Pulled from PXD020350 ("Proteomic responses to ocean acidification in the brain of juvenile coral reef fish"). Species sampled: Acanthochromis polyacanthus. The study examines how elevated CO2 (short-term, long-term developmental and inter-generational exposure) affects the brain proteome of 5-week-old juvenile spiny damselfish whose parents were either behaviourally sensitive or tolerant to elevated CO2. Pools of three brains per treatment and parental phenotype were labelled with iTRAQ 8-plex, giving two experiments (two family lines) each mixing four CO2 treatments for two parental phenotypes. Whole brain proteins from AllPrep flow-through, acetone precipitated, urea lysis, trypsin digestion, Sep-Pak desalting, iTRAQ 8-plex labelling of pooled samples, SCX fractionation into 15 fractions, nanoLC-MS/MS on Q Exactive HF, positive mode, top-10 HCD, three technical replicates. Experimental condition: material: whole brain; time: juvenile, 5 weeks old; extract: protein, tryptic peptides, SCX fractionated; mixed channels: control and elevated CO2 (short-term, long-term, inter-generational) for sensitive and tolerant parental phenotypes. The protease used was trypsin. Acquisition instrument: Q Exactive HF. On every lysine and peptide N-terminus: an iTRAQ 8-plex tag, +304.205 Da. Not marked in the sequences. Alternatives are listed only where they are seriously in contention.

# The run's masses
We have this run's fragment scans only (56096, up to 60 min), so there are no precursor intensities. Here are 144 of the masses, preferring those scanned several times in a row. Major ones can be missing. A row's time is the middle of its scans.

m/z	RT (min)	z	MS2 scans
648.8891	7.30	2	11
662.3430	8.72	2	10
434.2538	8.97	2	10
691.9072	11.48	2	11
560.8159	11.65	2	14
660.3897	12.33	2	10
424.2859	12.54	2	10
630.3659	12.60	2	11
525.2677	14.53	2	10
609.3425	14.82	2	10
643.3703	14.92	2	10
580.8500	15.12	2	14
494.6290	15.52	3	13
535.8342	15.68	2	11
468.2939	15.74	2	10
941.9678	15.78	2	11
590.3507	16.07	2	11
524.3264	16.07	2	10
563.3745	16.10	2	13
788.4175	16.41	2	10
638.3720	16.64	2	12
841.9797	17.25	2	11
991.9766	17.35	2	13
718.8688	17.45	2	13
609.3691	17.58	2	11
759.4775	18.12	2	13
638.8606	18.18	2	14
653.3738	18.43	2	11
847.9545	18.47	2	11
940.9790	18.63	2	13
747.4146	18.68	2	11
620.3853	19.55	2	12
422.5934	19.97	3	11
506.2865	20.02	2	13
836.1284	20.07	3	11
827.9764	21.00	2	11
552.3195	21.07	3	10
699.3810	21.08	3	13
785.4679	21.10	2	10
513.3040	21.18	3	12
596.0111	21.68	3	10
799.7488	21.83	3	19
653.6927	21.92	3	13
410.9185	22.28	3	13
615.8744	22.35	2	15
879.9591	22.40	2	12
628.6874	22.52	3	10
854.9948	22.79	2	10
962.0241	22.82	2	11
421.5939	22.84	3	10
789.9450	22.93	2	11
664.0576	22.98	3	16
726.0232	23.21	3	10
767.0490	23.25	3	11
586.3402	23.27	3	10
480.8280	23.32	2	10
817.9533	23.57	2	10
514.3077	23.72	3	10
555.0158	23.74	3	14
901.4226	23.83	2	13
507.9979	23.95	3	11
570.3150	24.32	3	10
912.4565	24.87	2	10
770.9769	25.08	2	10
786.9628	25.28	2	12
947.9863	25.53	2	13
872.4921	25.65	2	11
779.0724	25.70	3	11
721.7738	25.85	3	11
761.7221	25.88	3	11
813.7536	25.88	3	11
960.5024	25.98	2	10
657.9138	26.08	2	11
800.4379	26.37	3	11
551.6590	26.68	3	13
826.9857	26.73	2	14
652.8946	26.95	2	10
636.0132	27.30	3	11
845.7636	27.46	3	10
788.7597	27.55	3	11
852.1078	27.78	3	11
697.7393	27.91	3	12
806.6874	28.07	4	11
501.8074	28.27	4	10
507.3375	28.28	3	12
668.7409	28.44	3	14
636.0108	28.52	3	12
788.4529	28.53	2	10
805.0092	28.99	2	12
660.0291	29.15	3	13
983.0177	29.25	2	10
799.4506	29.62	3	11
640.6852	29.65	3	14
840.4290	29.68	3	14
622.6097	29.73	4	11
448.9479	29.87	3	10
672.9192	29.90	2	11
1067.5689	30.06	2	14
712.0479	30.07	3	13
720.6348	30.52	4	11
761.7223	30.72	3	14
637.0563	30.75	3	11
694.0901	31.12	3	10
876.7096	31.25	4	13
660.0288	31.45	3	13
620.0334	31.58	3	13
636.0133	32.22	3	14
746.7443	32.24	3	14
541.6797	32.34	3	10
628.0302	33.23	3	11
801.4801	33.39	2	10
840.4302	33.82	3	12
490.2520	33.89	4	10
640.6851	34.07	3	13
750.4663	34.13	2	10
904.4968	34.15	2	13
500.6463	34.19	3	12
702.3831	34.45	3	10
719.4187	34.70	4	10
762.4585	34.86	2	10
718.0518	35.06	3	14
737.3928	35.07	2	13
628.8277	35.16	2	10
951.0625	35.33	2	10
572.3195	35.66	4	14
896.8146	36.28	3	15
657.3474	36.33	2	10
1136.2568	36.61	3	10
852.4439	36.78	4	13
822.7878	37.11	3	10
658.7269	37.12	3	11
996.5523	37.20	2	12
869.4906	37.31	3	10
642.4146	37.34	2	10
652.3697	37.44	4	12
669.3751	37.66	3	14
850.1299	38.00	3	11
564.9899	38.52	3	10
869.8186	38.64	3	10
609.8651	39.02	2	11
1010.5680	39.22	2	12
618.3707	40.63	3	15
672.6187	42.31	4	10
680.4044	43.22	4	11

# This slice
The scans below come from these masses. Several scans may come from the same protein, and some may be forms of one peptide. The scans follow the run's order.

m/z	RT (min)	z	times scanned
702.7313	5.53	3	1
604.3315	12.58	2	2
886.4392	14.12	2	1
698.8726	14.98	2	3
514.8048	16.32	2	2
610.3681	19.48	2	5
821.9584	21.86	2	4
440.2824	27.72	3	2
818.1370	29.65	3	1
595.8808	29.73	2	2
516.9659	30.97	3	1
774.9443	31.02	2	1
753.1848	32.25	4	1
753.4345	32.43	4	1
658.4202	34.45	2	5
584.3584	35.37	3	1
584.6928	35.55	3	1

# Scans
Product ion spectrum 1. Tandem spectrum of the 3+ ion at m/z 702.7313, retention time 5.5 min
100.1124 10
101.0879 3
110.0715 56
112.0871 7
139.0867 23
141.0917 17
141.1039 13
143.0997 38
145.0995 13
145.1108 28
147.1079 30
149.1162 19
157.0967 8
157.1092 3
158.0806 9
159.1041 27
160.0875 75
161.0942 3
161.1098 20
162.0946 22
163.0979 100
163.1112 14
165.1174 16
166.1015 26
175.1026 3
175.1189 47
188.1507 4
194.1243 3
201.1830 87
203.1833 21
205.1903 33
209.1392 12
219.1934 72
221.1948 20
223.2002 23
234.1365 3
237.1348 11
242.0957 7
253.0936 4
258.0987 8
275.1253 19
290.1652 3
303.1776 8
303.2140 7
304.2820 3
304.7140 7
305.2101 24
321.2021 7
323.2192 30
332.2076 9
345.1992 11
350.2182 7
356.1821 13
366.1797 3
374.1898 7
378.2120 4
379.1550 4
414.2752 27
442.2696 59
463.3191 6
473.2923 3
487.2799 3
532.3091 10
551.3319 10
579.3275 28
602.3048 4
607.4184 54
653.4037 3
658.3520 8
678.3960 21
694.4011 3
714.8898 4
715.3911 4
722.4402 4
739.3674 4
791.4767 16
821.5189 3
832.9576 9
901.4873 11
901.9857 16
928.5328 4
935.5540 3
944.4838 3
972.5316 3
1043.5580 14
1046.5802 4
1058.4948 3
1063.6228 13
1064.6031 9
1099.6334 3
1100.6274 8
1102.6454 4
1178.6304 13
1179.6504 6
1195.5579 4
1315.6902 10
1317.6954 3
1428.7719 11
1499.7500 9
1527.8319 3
Peak assignments:
- 175.12: y_1 +R
- 607.42: y_2 +K
- 722.44: y_3 +D
- 821.52: y_4 +V
- 935.55: y_5 +N
- 1063.62: y_6 +Q
- 532.31: y_6 2+
- 1178.63: y_7 +D
- 1315.69: y_8 +H
- 658.35: y_8 2+
- 1428.77: y_9 +L
- 714.89: y_9 2+
- 1527.83: y_10 +V
- 832.96: y_11 2+ +H
- 442.27: b_1 +H
- 579.33: b_2 +H
- 290.17: b_2 2+
- 678.40: b_3 +V
- 791.48: b_4 +L
- 928.53: b_5 +H
- 1043.56: b_6 +D
- 1499.75: b_10
- 157.11: y_1-H2O
- 1046.58: y_6-NH3
- 414.28: a_1
- 551.33: a_2
- 350.22: int. HVL
- 110.07: imm. H
- 112.09: imm. R-NH3
- 305.21: intact tag
- 715.39: y_9 2+ isotope
Interpretation: HHVLHDQNVDKR
Confidence: high
Alternatives: n/a
From: 2-oxoglutarate dehydrogenase complex component E1 (A0A3Q1G992)

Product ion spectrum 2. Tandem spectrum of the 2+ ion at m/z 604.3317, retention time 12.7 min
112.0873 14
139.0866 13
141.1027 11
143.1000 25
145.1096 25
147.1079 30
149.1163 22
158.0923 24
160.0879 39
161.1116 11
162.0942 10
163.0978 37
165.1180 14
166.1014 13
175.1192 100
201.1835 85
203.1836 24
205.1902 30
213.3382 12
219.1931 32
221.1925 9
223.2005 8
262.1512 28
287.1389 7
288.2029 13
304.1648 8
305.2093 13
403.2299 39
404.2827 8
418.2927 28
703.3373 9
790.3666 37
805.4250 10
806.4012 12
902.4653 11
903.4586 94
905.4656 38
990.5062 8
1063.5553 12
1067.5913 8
Peak assignments:
- 175.12: y_1 +R
- 304.16: y_2 +E
- 403.23: y_3 +V
- 703.34: y_6 +GQD
- 790.37: y_7 +S
- 418.29: b_1 +L
- 805.43: b_5
- 158.09: y_1-NH3
- 287.14: y_2-NH3
- 112.09: imm. R-NH3
Interpretation: LSGQDVER
Confidence: high
Alternatives: n/a
From: 2-oxoglutarate dehydrogenase complex component E1 (A0A3Q1G992)

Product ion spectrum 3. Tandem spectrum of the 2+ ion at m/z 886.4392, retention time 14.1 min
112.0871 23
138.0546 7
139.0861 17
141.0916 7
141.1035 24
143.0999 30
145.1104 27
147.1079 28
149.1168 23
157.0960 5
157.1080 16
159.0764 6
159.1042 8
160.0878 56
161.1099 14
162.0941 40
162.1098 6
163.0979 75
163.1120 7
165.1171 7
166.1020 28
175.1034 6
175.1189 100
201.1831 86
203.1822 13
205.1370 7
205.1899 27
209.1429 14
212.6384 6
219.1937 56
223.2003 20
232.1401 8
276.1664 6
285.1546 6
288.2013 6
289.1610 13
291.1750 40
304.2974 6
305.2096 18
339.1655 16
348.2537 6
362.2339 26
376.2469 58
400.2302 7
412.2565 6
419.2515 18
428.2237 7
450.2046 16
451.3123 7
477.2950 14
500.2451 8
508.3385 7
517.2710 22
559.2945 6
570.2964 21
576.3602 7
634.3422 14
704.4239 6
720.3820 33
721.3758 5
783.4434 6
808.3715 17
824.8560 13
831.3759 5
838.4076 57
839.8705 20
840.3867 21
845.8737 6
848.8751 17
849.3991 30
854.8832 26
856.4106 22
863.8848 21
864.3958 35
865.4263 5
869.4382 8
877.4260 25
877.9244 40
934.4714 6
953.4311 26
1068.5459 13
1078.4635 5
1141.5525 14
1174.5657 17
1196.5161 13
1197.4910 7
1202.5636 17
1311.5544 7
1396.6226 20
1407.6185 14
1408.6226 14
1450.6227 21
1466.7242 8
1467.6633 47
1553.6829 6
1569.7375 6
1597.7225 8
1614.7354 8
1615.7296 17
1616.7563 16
Peak assignments:
- 175.12: y_1 +R
- 276.17: y_2 +T
- 517.27: y_5 +PSG
- 838.41: y_8 +GTY
- 953.43: y_9 +D
- 1196.52: y_11 +QD
- 1396.62: y_13 +TV
- 376.25: b_1 +A
- 477.30: b_2 +T
- 576.36: b_3 +V
- 704.42: b_4 +Q
- 934.47: b_6 +DD
- 157.11: y_1-H2O
- 500.25: y_5-NH3
- 348.25: a_1
- 877.43: precursor-H2O 2+
- 877.92: precursor-NH3 2+
- 112.09: imm. R-NH3
- 305.21: intact tag
Interpretation: ATVQDDGTYPSGTR
Confidence: high
Alternatives: n/a
From: Protein piccolo (A0A3Q1GBS2)

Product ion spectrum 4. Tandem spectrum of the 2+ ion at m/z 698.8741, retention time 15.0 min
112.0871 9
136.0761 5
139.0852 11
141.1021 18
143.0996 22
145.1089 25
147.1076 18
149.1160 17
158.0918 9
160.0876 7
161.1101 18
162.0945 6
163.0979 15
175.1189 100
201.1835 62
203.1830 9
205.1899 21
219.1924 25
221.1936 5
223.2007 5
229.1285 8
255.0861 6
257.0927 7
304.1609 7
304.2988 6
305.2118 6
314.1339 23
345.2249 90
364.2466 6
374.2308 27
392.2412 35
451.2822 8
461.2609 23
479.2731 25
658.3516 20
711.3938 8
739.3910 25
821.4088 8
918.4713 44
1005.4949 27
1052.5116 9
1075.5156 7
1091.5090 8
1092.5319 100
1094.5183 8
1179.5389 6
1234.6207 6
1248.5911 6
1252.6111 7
Peak assignments:
- 175.12: y_1 +R
- 345.22: y_3 +VA
- 658.35: y_6 +PTD
- 821.41: y_7 +Y
- 918.47: y_8 +P
- 1005.49: y_9 +S
- 392.24: b_1 +S
- 479.27: b_2 +S
- 739.39: b_4 +PY
- 1052.51: b_7 +PTD
- 158.09: y_1-NH3
- 229.13: y_2-NH3
- 461.26: b_2-H2O
- 364.25: a_1
- 451.28: a_2
- 711.39: a_4
- 314.13: int. PTD
- 112.09: imm. R-NH3
- 136.08: imm. Y
- 305.21: intact tag
Interpretation: SSPYPTDVAR
Confidence: high
Alternatives: n/a
From: 2-oxoglutarate dehydrogenase complex component E1 (A0A3Q1G992)

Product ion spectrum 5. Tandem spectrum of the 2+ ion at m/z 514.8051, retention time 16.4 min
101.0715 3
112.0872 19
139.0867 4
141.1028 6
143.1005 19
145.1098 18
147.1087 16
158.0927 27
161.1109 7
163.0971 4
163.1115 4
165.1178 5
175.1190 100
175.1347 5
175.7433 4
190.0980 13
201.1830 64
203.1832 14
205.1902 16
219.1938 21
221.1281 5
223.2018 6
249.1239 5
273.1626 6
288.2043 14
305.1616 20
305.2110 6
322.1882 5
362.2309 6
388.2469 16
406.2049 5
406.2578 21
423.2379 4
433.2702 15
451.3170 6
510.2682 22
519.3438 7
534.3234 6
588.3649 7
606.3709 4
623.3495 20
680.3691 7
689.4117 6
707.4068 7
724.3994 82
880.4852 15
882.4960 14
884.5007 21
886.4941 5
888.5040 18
Peak assignments: none
Interpretation: unidentified

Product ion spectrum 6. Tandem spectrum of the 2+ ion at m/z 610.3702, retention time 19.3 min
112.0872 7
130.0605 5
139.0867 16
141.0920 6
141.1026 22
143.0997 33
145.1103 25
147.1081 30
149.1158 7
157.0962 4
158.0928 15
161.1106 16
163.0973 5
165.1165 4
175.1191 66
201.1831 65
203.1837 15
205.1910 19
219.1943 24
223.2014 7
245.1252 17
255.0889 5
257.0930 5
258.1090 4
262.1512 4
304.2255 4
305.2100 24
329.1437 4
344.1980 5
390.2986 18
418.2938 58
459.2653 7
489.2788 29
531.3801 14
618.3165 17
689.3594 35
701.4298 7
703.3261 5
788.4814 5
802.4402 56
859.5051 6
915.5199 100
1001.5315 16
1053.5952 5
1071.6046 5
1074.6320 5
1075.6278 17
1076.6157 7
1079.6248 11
Peak assignments:
- 175.12: y_1 +R
- 262.15: y_2 +S
- 489.28: y_5 +GAV
- 618.32: y_6 +E
- 689.36: y_7 +A
- 802.44: y_8 +I
- 418.29: b_1 +L
- 531.38: b_2 +I
- 788.48: b_5 +AEG
- 158.09: y_1-NH3
- 245.13: y_2-NH3
- 344.20: y_3-NH3
- 390.30: a_1
- 258.11: int. AEG
- 329.14: int. AEGA
- 112.09: imm. R-NH3
- 305.21: intact tag
Interpretation: LIAEGAVSR
Confidence: high
Alternatives: n/a
From: 2-oxoglutarate dehydrogenase complex component E1 (A0A3Q1G992)

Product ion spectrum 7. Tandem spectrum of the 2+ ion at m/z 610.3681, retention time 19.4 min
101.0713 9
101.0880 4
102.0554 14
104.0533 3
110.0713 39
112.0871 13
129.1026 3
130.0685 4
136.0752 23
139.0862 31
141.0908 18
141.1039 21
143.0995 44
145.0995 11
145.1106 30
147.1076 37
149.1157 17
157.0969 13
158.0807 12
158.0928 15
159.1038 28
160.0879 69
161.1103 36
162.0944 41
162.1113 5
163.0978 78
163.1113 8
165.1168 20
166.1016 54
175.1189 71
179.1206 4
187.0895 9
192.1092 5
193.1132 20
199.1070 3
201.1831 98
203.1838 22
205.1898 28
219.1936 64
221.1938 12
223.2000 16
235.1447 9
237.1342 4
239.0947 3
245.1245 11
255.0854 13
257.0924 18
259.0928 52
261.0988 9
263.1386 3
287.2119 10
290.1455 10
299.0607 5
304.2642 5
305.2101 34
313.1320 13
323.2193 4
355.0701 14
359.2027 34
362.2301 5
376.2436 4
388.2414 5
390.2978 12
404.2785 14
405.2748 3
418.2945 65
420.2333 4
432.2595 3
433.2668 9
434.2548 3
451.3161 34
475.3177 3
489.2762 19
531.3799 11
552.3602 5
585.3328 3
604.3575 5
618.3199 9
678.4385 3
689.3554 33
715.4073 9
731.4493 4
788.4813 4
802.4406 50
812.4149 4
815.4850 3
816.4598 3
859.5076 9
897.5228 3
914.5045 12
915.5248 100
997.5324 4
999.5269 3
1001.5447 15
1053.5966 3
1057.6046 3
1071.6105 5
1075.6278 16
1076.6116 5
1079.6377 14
The same precursor as scan 6 and at about the same time. Shared peaks include scan 6's b_1, b_2, b_5, y_1, y_5, y_6, y_7 and y_8.
Peak assignments:
- 175.12: y_1 +R
- 432.26: y_4 +AVS
- 489.28: y_5 +G
- 618.32: y_6 +E
- 689.36: y_7 +A
- 802.44: y_8 +I
- 418.29: b_1 +L
- 531.38: b_2 +I
- 788.48: b_5 +AEG
- 158.09: y_1-NH3
- 245.12: y_2-NH3
- 390.30: a_1
- 102.06: imm. E
- 112.09: imm. R-NH3
- 305.21: intact tag
Interpretation: LIAEGAVSR
Confidence: high
Alternatives: n/a
From: 2-oxoglutarate dehydrogenase complex component E1 (A0A3Q1G992)

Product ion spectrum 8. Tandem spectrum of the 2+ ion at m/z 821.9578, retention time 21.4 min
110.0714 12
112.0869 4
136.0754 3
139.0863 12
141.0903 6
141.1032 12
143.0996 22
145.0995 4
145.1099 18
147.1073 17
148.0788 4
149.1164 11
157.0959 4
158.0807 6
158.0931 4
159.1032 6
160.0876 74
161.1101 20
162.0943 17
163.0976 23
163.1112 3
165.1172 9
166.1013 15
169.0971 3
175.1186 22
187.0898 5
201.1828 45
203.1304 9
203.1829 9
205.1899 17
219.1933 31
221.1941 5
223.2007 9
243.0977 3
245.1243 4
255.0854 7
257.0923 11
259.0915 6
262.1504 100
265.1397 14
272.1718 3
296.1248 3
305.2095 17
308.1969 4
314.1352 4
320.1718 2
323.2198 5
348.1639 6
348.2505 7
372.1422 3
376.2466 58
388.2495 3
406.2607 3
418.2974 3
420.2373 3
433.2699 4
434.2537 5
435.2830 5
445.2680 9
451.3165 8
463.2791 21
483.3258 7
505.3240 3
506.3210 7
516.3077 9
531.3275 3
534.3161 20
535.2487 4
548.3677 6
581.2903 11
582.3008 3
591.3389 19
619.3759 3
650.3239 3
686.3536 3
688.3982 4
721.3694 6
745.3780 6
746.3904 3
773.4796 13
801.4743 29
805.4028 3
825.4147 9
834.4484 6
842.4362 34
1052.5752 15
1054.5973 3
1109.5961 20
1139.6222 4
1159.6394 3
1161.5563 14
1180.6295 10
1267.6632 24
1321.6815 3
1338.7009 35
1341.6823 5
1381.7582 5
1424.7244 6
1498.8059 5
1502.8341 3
Peak assignments:
- 175.12: y_1 +R
- 262.15: y_2 +S
- 535.25: y_5 +SAD
- 745.38: y_7 +PI
- 842.44: y_8 +P
- 1052.58: y_10 +PL
- 1109.60: y_11 +G
- 1180.63: y_12 +A
- 1267.66: y_13 +S
- 376.25: b_1 +A
- 463.28: b_2 +S
- 534.32: b_3 +A
- 591.34: b_4 +G
- 688.40: b_5 +P
- 801.47: b_6 +L
- 1381.76: b_12
- 158.09: y_1-NH3
- 245.12: y_2-NH3
- 825.41: y_8-NH3
- 582.30: y_12-NH3 2+
- 445.27: b_2-H2O
- 516.31: b_3-H2O
- 348.25: a_1
- 435.28: a_2
- 506.32: a_3
- 773.48: a_6
- 308.20: int. PLP
- 581.29: int. PPISAD
- 112.09: imm. R-NH3
- 305.21: intact tag
Interpretation: ASAGPLPPISADSR
Confidence: high
Alternatives: n/a
From: Protein piccolo (A0A3Q1GBS2)

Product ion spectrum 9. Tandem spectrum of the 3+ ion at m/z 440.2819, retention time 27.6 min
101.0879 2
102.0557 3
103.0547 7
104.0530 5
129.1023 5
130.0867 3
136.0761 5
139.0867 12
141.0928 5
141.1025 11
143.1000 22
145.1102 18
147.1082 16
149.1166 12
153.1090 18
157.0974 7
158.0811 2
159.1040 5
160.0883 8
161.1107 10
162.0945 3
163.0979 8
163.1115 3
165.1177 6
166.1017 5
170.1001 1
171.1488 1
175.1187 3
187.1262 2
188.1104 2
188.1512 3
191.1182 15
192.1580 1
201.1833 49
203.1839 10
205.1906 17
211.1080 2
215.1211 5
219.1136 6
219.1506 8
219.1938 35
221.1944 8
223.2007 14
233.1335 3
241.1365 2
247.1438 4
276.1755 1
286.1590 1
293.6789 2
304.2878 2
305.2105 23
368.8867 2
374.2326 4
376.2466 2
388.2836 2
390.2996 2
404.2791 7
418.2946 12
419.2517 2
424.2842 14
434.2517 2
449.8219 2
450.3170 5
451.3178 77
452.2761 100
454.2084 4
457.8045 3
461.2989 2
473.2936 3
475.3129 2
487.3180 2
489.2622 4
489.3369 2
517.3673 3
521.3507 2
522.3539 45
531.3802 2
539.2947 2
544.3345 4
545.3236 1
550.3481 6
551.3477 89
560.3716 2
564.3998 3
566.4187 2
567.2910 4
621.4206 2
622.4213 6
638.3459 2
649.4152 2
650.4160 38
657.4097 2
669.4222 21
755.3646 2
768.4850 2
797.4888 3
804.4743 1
Peak assignments: none
Interpretation: no reliable match

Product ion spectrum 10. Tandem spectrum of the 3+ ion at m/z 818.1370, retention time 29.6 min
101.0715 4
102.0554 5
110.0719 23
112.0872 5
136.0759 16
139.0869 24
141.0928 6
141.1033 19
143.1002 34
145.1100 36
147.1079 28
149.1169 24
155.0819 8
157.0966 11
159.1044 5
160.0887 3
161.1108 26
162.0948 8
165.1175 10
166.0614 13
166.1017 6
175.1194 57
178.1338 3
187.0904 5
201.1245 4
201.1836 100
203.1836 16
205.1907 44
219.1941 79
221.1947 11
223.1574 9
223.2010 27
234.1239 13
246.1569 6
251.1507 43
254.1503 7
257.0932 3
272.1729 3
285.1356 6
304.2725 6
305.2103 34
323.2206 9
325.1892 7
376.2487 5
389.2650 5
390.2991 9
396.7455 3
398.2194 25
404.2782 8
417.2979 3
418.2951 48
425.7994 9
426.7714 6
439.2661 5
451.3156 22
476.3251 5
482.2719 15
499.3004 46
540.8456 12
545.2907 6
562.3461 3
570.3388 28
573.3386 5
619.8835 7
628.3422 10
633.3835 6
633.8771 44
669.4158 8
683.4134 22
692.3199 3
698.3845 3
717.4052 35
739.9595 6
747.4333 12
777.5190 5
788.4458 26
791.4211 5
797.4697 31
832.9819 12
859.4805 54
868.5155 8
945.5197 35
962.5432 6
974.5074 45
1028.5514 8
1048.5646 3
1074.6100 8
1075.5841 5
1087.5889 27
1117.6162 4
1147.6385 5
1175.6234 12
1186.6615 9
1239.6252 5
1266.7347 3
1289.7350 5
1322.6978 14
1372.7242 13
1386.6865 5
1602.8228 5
Peak assignments:
- 175.12: y_1 +R
- 246.16: y_2 +A
- 499.30: y_5 +PGV
- 570.34: y_6 +A
- 717.41: y_7 +F
- 788.45: y_8 +A
- 859.48: y_9 +A
- 974.51: y_10 +D
- 1087.59: y_11 +L
- 1186.66: y_12 +V
- 1372.72: y_14 +GE
- 1602.82: y_16 +TE
- 418.30: b_1 +L
- 425.80: b_2 2+ +K
- 476.33: b_3 2+ +T
- 540.85: b_4 2+ +E
- 1266.73: b_6 +GE
- 633.88: b_6 2+
- 683.41: b_7 2+ +V
- 739.96: b_8 2+ +L
- 797.47: b_9 2+ +D
- 832.98: b_10 2+ +A
- 868.52: b_11 2+ +A
- 482.27: y_5-NH3
- 390.30: a_1
- 254.15: int. PGV
- 325.19: int. APGV
- 102.06: imm. E
- 112.09: imm. R-NH3
Interpretation: LKTEGEVLDAAFAPGVAR
Confidence: high
Alternatives: n/a
From: Protein piccolo (A0A3Q1GBS2)

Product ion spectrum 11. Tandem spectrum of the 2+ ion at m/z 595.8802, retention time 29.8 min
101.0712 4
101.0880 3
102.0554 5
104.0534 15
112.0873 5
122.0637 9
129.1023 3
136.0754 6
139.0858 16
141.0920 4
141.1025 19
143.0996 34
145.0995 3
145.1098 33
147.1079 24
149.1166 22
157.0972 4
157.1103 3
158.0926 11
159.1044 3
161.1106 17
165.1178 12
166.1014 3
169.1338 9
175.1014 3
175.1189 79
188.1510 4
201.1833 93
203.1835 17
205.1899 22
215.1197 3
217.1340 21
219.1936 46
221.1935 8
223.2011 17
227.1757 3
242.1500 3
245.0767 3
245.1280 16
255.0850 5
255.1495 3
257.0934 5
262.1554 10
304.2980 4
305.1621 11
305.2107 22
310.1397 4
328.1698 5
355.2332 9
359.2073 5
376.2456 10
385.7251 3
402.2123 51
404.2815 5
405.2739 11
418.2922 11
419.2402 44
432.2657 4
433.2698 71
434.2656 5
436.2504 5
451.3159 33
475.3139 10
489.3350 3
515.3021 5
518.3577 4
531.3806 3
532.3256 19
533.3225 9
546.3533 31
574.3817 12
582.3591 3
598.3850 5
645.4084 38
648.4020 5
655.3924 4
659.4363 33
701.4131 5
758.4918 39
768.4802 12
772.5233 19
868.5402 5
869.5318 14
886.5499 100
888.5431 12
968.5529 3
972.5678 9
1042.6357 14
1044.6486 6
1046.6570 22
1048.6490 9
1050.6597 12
Peak assignments:
- 175.12: y_1 +R
- 419.24: y_3 +PF
- 532.33: y_4 +L
- 645.41: y_5 +L
- 758.49: y_6 +I
- 433.27: b_1 +Q
- 546.35: b_2 +I
- 659.44: b_3 +L
- 772.52: b_4 +L
- 158.09: y_1-NH3
- 305.16: y_2-NH3
- 402.21: y_3-NH3
- 515.30: y_4-NH3
- 405.27: a_1
- 518.36: a_2
- 101.07: imm. Q
- 112.09: imm. R-NH3
- 305.21: intact tag
Interpretation: QILLPFR
Confidence: high
Alternatives: n/a
From: 2-oxoglutarate dehydrogenase complex component E1 (A0A3Q1G992)

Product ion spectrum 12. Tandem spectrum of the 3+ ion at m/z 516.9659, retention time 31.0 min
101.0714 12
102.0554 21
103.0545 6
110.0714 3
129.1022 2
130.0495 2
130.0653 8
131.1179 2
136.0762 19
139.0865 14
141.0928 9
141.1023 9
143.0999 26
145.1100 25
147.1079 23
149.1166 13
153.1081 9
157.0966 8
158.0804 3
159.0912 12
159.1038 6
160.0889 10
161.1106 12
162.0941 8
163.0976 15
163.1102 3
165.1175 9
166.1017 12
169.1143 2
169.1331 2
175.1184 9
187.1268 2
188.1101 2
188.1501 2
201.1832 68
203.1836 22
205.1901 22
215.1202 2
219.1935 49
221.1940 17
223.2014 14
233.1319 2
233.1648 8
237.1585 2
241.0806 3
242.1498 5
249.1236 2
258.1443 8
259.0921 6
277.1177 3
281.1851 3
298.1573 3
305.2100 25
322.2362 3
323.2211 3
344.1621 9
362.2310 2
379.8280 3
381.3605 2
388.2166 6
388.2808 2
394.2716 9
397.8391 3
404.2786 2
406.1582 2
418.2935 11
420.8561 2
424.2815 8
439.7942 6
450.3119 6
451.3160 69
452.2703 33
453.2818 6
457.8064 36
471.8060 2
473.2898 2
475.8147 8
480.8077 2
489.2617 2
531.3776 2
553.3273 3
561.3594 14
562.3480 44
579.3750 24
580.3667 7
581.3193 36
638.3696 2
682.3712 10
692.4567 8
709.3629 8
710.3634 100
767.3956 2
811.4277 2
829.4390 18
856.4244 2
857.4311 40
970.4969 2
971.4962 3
Peak assignments:
- 451.32: y_1 +K
- 579.38: y_2 +Q
- 692.46: y_3 +L
- 581.32: b_2 +FE
- 710.36: b_3 +E
- 857.43: b_4 +F
- 561.36: y_2-H2O
- 562.35: y_2-NH3
- 424.28: a_1
- 553.33: a_2
- 682.37: a_3
- 829.44: a_4
- 406.16: int. EEF
- 101.07: imm. Q
- 102.06: imm. E
- 305.21: intact tag
Interpretation: FEEFLQK
Confidence: fairly high
Alternatives: n/a
From: 2-oxoglutarate dehydrogenase complex component E1 (A0A3Q1G992)

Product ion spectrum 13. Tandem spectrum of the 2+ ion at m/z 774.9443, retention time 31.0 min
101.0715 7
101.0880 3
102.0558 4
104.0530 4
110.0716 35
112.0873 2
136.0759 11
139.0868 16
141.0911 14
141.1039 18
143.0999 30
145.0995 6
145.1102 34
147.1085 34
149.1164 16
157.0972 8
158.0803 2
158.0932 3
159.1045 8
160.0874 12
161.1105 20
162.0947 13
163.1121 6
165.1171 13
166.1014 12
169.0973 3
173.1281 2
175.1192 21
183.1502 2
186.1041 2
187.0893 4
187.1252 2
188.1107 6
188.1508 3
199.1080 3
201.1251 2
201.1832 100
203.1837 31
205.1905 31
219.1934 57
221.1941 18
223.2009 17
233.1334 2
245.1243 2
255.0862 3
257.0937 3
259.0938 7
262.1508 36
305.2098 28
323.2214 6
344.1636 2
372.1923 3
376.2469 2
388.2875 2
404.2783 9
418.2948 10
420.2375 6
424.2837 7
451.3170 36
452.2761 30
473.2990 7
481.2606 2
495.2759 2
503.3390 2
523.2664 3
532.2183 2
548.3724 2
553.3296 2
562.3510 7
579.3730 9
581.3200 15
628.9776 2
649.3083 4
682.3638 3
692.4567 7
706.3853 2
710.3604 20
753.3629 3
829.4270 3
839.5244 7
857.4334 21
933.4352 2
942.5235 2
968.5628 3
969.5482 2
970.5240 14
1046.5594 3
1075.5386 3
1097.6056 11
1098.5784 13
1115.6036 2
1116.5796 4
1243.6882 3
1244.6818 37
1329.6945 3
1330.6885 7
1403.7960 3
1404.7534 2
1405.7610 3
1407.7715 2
Same neutral mass as scan 12, at another charge and at about the same time. Recurring here: that scan's b_2, b_3, b_4, y_1, y_2 and y_3.
Peak assignments:
- 451.32: y_1 +K
- 579.37: y_2 +Q
- 692.46: y_3 +L
- 839.52: y_4 +F
- 968.56: y_5 +E
- 1097.61: y_6 +E
- 452.28: b_1 +F
- 581.32: b_2 +E
- 710.36: b_3 +E
- 857.43: b_4 +F
- 970.52: b_5 +L
- 1098.58: b_6 +Q
- 562.35: y_2-NH3
- 424.28: a_1
- 553.33: a_2
- 682.36: a_3
- 942.52: a_5
- 101.07: imm. Q
- 102.06: imm. E
- 305.21: intact tag
Interpretation: FEEFLQK
Confidence: high
Alternatives: n/a
From: 2-oxoglutarate dehydrogenase complex component E1 (A0A3Q1G992)

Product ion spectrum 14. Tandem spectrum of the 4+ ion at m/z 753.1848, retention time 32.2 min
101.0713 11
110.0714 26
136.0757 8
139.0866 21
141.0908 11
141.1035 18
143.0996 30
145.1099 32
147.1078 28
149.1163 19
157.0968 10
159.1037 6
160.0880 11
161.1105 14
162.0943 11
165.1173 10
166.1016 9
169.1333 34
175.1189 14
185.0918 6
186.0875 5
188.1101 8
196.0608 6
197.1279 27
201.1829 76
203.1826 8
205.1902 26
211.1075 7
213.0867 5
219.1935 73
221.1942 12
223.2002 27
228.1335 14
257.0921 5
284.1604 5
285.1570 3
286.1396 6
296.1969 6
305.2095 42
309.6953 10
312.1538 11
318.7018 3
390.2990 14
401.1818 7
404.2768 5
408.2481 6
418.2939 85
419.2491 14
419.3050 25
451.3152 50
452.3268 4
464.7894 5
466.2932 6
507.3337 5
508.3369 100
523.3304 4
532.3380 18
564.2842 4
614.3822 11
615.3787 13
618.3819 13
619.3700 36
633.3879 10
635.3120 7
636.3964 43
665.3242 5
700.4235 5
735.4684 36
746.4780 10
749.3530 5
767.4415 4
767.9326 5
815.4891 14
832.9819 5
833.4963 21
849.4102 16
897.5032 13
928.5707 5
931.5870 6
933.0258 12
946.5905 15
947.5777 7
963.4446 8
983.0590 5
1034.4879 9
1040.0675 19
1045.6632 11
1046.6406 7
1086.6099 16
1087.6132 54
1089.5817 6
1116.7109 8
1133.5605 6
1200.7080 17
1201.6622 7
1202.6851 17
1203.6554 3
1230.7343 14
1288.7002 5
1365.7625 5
Peak assignments:
- 451.32: y_1 +K
- 508.34: y_2 +G
- 636.40: y_3 +Q
- 318.70: y_3 2+
- 735.47: y_4 +V
- 931.59: y_6 +PV
- 466.29: y_6 2+
- 419.25: b_1 +N
- 532.34: b_2 +I
- 633.39: b_3 +T
- 746.48: b_4 +L
- 833.50: b_5 +S
- 946.59: b_6 +L
- 1045.66: b_7 +V
- 1116.71: b_8 +A
- 1230.73: b_9 +N
- 832.98: b_13 2+
- 897.50: b_14 2+ +E
- 933.03: b_15 2+ +A
- 1040.07: b_17 2+ +VD
- 618.38: y_3-H2O
- 619.37: y_3-NH3
- 615.38: b_3-H2O
- 815.49: b_5-H2O
- 928.57: b_6-H2O
- 767.44: b_12-H2O 2+
- 767.93: b_12-NH3 2+
- 285.16: int. VAN
- 286.14: int. AVD
- 296.20: int. PVV
- 312.15: int. VDP
- 635.31: int. PSHLEA
- 101.07: imm. Q
- 110.07: imm. H
- 305.21: intact tag
Interpretation: NITLSLVANPSHLEAVDPVVQGK
Confidence: high
Alternatives: n/a
From: 2-oxoglutarate dehydrogenase complex component E1 (A0A3Q1G992)

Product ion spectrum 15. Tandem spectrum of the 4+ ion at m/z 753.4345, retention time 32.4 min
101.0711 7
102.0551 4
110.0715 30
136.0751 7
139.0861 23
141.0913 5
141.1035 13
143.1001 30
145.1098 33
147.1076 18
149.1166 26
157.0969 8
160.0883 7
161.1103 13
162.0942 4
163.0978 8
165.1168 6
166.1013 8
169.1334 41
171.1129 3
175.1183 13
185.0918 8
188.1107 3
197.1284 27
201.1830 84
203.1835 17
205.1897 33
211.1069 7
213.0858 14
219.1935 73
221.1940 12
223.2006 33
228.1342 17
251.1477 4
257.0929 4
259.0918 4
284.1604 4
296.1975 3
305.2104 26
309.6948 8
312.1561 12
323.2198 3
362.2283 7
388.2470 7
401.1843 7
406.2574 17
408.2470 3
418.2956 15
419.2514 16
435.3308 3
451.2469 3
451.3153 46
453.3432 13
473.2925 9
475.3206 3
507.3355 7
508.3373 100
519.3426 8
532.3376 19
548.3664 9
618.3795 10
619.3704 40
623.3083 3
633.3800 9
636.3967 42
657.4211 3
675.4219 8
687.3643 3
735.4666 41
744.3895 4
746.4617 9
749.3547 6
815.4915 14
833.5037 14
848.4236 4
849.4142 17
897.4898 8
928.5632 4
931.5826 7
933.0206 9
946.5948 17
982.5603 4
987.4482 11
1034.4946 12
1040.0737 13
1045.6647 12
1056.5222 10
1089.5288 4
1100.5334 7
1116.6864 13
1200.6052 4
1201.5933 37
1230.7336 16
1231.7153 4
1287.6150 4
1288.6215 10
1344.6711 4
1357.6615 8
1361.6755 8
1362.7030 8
Peak assignments:
- 451.32: y_1 +K
- 508.34: y_2 +G
- 636.40: y_3 +Q
- 735.47: y_4 +V
- 931.58: y_6 +PV
- 419.25: b_1 +N
- 532.34: b_2 +I
- 633.38: b_3 +T
- 746.46: b_4 +L
- 833.50: b_5 +S
- 946.59: b_6 +L
- 1045.66: b_7 +V
- 1116.69: b_8 +A
- 1230.73: b_9 +N
- 897.49: b_14 2+
- 933.02: b_15 2+ +A
- 982.56: b_16 2+ +V
- 1040.07: b_17 2+ +D
- 619.37: y_3-NH3
- 815.49: b_5-H2O
- 928.56: b_6-H2O
- 296.20: int. PVV
- 312.16: int. VDP
- 101.07: imm. Q
- 102.06: imm. E
- 110.07: imm. H
- 305.21: intact tag
Interpretation: NITLSLVANPSHLEAVDPVVQGK via the M+1 peak
Confidence: high
Alternatives: n/a
From: 2-oxoglutarate dehydrogenase complex component E1 (A0A3Q1G992)

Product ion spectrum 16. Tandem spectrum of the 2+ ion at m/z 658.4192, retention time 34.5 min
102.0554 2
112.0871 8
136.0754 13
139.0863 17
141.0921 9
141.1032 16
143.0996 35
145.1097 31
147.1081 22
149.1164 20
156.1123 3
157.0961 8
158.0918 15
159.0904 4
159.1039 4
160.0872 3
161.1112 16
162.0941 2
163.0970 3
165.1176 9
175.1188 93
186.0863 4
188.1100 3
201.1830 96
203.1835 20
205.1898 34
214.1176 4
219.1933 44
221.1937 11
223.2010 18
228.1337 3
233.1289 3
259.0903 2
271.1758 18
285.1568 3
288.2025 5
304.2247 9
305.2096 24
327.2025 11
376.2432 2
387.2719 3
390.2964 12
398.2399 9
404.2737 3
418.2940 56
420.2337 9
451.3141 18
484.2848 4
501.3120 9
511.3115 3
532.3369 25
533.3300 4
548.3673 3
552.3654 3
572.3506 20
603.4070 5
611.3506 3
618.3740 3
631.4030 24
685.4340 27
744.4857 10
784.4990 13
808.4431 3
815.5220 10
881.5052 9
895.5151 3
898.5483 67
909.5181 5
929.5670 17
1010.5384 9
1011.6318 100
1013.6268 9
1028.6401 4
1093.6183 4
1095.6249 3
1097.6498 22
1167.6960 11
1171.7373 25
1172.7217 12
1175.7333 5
Peak assignments:
- 175.12: y_1 +R
- 288.20: y_2 +I
- 387.27: y_3 +V
- 501.31: y_4 +N
- 572.35: y_5 +A
- 685.43: y_6 +L
- 784.50: y_7 +V
- 898.55: y_8 +N
- 418.29: b_1 +L
- 532.34: b_2 +N
- 631.40: b_3 +V
- 744.49: b_4 +L
- 815.52: b_5 +A
- 929.57: b_6 +N
- 1028.64: b_7 +V
- 158.09: y_1-NH3
- 271.18: y_2-NH3
- 484.28: y_4-NH3
- 881.51: y_8-NH3
- 390.30: a_1
- 603.41: a_3
- 186.09: int. AN
- 214.12: int. NV
- 285.16: int. ANV
- 327.20: int. NVL
- 398.24: int. NVLA
- 112.09: imm. R-NH3
- 305.21: intact tag
Interpretation: LNVLANVIR
Confidence: high
Alternatives: n/a
From: 2-oxoglutarate dehydrogenase complex component E1 (A0A3Q1G992)

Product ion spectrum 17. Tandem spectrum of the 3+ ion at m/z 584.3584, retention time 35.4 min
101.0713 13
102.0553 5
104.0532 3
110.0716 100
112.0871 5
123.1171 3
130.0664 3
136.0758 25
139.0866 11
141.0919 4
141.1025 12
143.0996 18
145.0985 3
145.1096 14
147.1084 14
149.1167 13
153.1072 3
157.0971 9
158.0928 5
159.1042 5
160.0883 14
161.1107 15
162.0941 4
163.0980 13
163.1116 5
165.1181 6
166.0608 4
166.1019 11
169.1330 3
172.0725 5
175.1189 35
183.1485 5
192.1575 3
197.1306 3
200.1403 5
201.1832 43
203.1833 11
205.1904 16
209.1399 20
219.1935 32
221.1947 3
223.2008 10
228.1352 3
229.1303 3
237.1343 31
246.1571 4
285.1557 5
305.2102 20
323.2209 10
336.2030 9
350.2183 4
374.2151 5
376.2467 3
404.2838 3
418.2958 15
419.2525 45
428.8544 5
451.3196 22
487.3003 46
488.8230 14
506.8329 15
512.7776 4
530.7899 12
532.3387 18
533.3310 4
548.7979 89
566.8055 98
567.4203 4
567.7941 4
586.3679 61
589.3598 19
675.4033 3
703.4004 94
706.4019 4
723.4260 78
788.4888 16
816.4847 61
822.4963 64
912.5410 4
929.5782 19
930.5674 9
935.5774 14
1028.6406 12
Peak assignments:
- 175.12: y_1 +R
- 246.16: y_2 +A
- 374.22: y_3 +Q
- 487.30: y_4 +L
- 586.37: y_5 +V
- 723.43: y_6 +H
- 822.50: y_7 +V
- 935.58: y_8 +I
- 419.25: b_1 +N
- 532.34: b_2 +L
- 589.36: b_3 +G
- 703.40: b_4 +N
- 816.48: b_5 +L
- 929.58: b_6 +I
- 1028.64: b_7 +V
- 158.09: y_1-NH3
- 229.13: y_2-NH3
- 706.40: y_6-NH3
- 912.54: b_6-NH3
- 788.49: a_5
- 172.07: int. GN
- 200.14: int. NL-CO
- 209.14: int. VH-CO
- 228.14: int. NL
- 237.13: int. VH
- 285.16: int. LGN
- 336.20: int. VHV
- 350.22: int. IVH
- 101.07: imm. Q
- 110.07: imm. H
- 112.09: imm. R-NH3
- 305.21: intact tag
Interpretation: NLGNLIVHVLQAR
Confidence: high
Alternatives: n/a
From: Protein piccolo (A0A3Q1GBS2)

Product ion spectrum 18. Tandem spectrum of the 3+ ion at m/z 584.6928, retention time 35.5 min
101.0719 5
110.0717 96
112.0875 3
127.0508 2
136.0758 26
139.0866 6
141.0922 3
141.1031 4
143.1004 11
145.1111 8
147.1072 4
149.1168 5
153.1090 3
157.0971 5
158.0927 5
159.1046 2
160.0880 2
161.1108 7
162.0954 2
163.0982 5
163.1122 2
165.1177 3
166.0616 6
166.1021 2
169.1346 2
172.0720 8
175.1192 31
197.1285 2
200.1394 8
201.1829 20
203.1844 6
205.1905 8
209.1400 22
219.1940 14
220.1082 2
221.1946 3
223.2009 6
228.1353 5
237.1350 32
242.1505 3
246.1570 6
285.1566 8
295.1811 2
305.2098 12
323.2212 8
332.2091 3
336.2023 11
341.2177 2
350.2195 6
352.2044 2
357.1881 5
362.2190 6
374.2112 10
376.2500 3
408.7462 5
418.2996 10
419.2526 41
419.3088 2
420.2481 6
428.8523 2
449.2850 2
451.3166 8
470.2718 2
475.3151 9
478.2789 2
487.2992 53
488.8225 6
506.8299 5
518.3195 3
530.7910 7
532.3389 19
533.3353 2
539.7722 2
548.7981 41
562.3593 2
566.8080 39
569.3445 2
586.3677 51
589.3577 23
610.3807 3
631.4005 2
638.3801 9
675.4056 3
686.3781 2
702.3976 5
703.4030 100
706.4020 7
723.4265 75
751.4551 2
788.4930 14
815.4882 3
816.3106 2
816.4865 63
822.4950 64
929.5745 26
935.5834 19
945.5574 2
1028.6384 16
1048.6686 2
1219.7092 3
Peak assignments:
- 175.12: y_1 +R
- 246.16: y_2 +A
- 374.21: y_3 +Q
- 487.30: y_4 +L
- 586.37: y_5 +V
- 723.43: y_6 +H
- 362.22: y_6 2+
- 822.50: y_7 +V
- 935.58: y_8 +I
- 1048.67: y_9 +L
- 1219.71: y_11 +GN
- 419.25: b_1 +N
- 532.34: b_2 +L
- 589.36: b_3 +G
- 703.40: b_4 +N
- 816.49: b_5 +L
- 929.57: b_6 +I
- 1028.64: b_7 +V
- 158.09: y_1-NH3
- 357.19: y_3-NH3
- 470.27: y_4-NH3
- 569.34: y_5-NH3
- 706.40: y_6-NH3
- 686.38: b_4-NH3
- 675.41: a_4
- 788.49: a_5
- 172.07: int. GN
- 200.14: int. NL-CO
- 209.14: int. VH-CO
- 228.14: int. NL
- 237.14: int. VH
- 242.15: int. LQ
- 285.16: int. LGN
- 336.20: int. VHV
- 341.22: int. NLI
- 350.22: int. IVH
- 449.29: int. IVHV
- 478.28: int. HVLQ
- 101.07: imm. Q
- 110.07: imm. H
- 112.09: imm. R-NH3
Interpretation: NLGNLIVHVLQAR via the M+1 peak
Confidence: high
Alternatives: n/a
From: Protein piccolo (A0A3Q1GBS2)

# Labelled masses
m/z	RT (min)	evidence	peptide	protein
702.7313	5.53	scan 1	HHVLHDQNVDKR	2-oxoglutarate dehydrogenase complex component E1 (A0A3Q1G992)
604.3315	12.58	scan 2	LSGQDVER	2-oxoglutarate dehydrogenase complex component E1 (A0A3Q1G992)
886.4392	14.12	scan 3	ATVQDDGTYPSGTR	Protein piccolo (A0A3Q1GBS2)
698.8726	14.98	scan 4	SSPYPTDVAR	2-oxoglutarate dehydrogenase complex component E1 (A0A3Q1G992)
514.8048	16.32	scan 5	unknown	-
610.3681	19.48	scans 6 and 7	LIAEGAVSR	2-oxoglutarate dehydrogenase complex component E1 (A0A3Q1G992)
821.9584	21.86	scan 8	ASAGPLPPISADSR	Protein piccolo (A0A3Q1GBS2)
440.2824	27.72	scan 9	unknown	-
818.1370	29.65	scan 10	LKTEGEVLDAAFAPGVAR	Protein piccolo (A0A3Q1GBS2)
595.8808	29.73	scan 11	QILLPFR	2-oxoglutarate dehydrogenase complex component E1 (A0A3Q1G992)
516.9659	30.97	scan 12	FEEFLQK	2-oxoglutarate dehydrogenase complex component E1 (A0A3Q1G992)
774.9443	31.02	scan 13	FEEFLQK	2-oxoglutarate dehydrogenase complex component E1 (A0A3Q1G992)
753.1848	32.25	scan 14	NITLSLVANPSHLEAVDPVVQGK	2-oxoglutarate dehydrogenase complex component E1 (A0A3Q1G992)
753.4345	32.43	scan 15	NITLSLVANPSHLEAVDPVVQGK via the M+1 peak	2-oxoglutarate dehydrogenase complex component E1 (A0A3Q1G992)
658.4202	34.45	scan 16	LNVLANVIR	2-oxoglutarate dehydrogenase complex component E1 (A0A3Q1G992)
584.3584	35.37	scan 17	NLGNLIVHVLQAR	Protein piccolo (A0A3Q1GBS2)
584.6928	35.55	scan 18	NLGNLIVHVLQAR via the M+1 peak	Protein piccolo (A0A3Q1GBS2)

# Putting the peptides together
- Scans 1, 2, 4, 6, 7, 11, 12, 13, 14, 15 and 16: 8 peptides of 2-oxoglutarate dehydrogenase complex component E1 (A0A3Q1G992). These scans cover residues 270-276, 321-329, 371-393, 463-472, 550-558, 679-686, 693-704 and 850-856 of its 1028 residues.
- Scans 3, 8, 10, 17 and 18: 4 peptides of Protein piccolo (A0A3Q1GBS2). These scans cover residues 5390-5403, 5435-5452, 5492-5505 and 5842-5854 of its 6314 residues.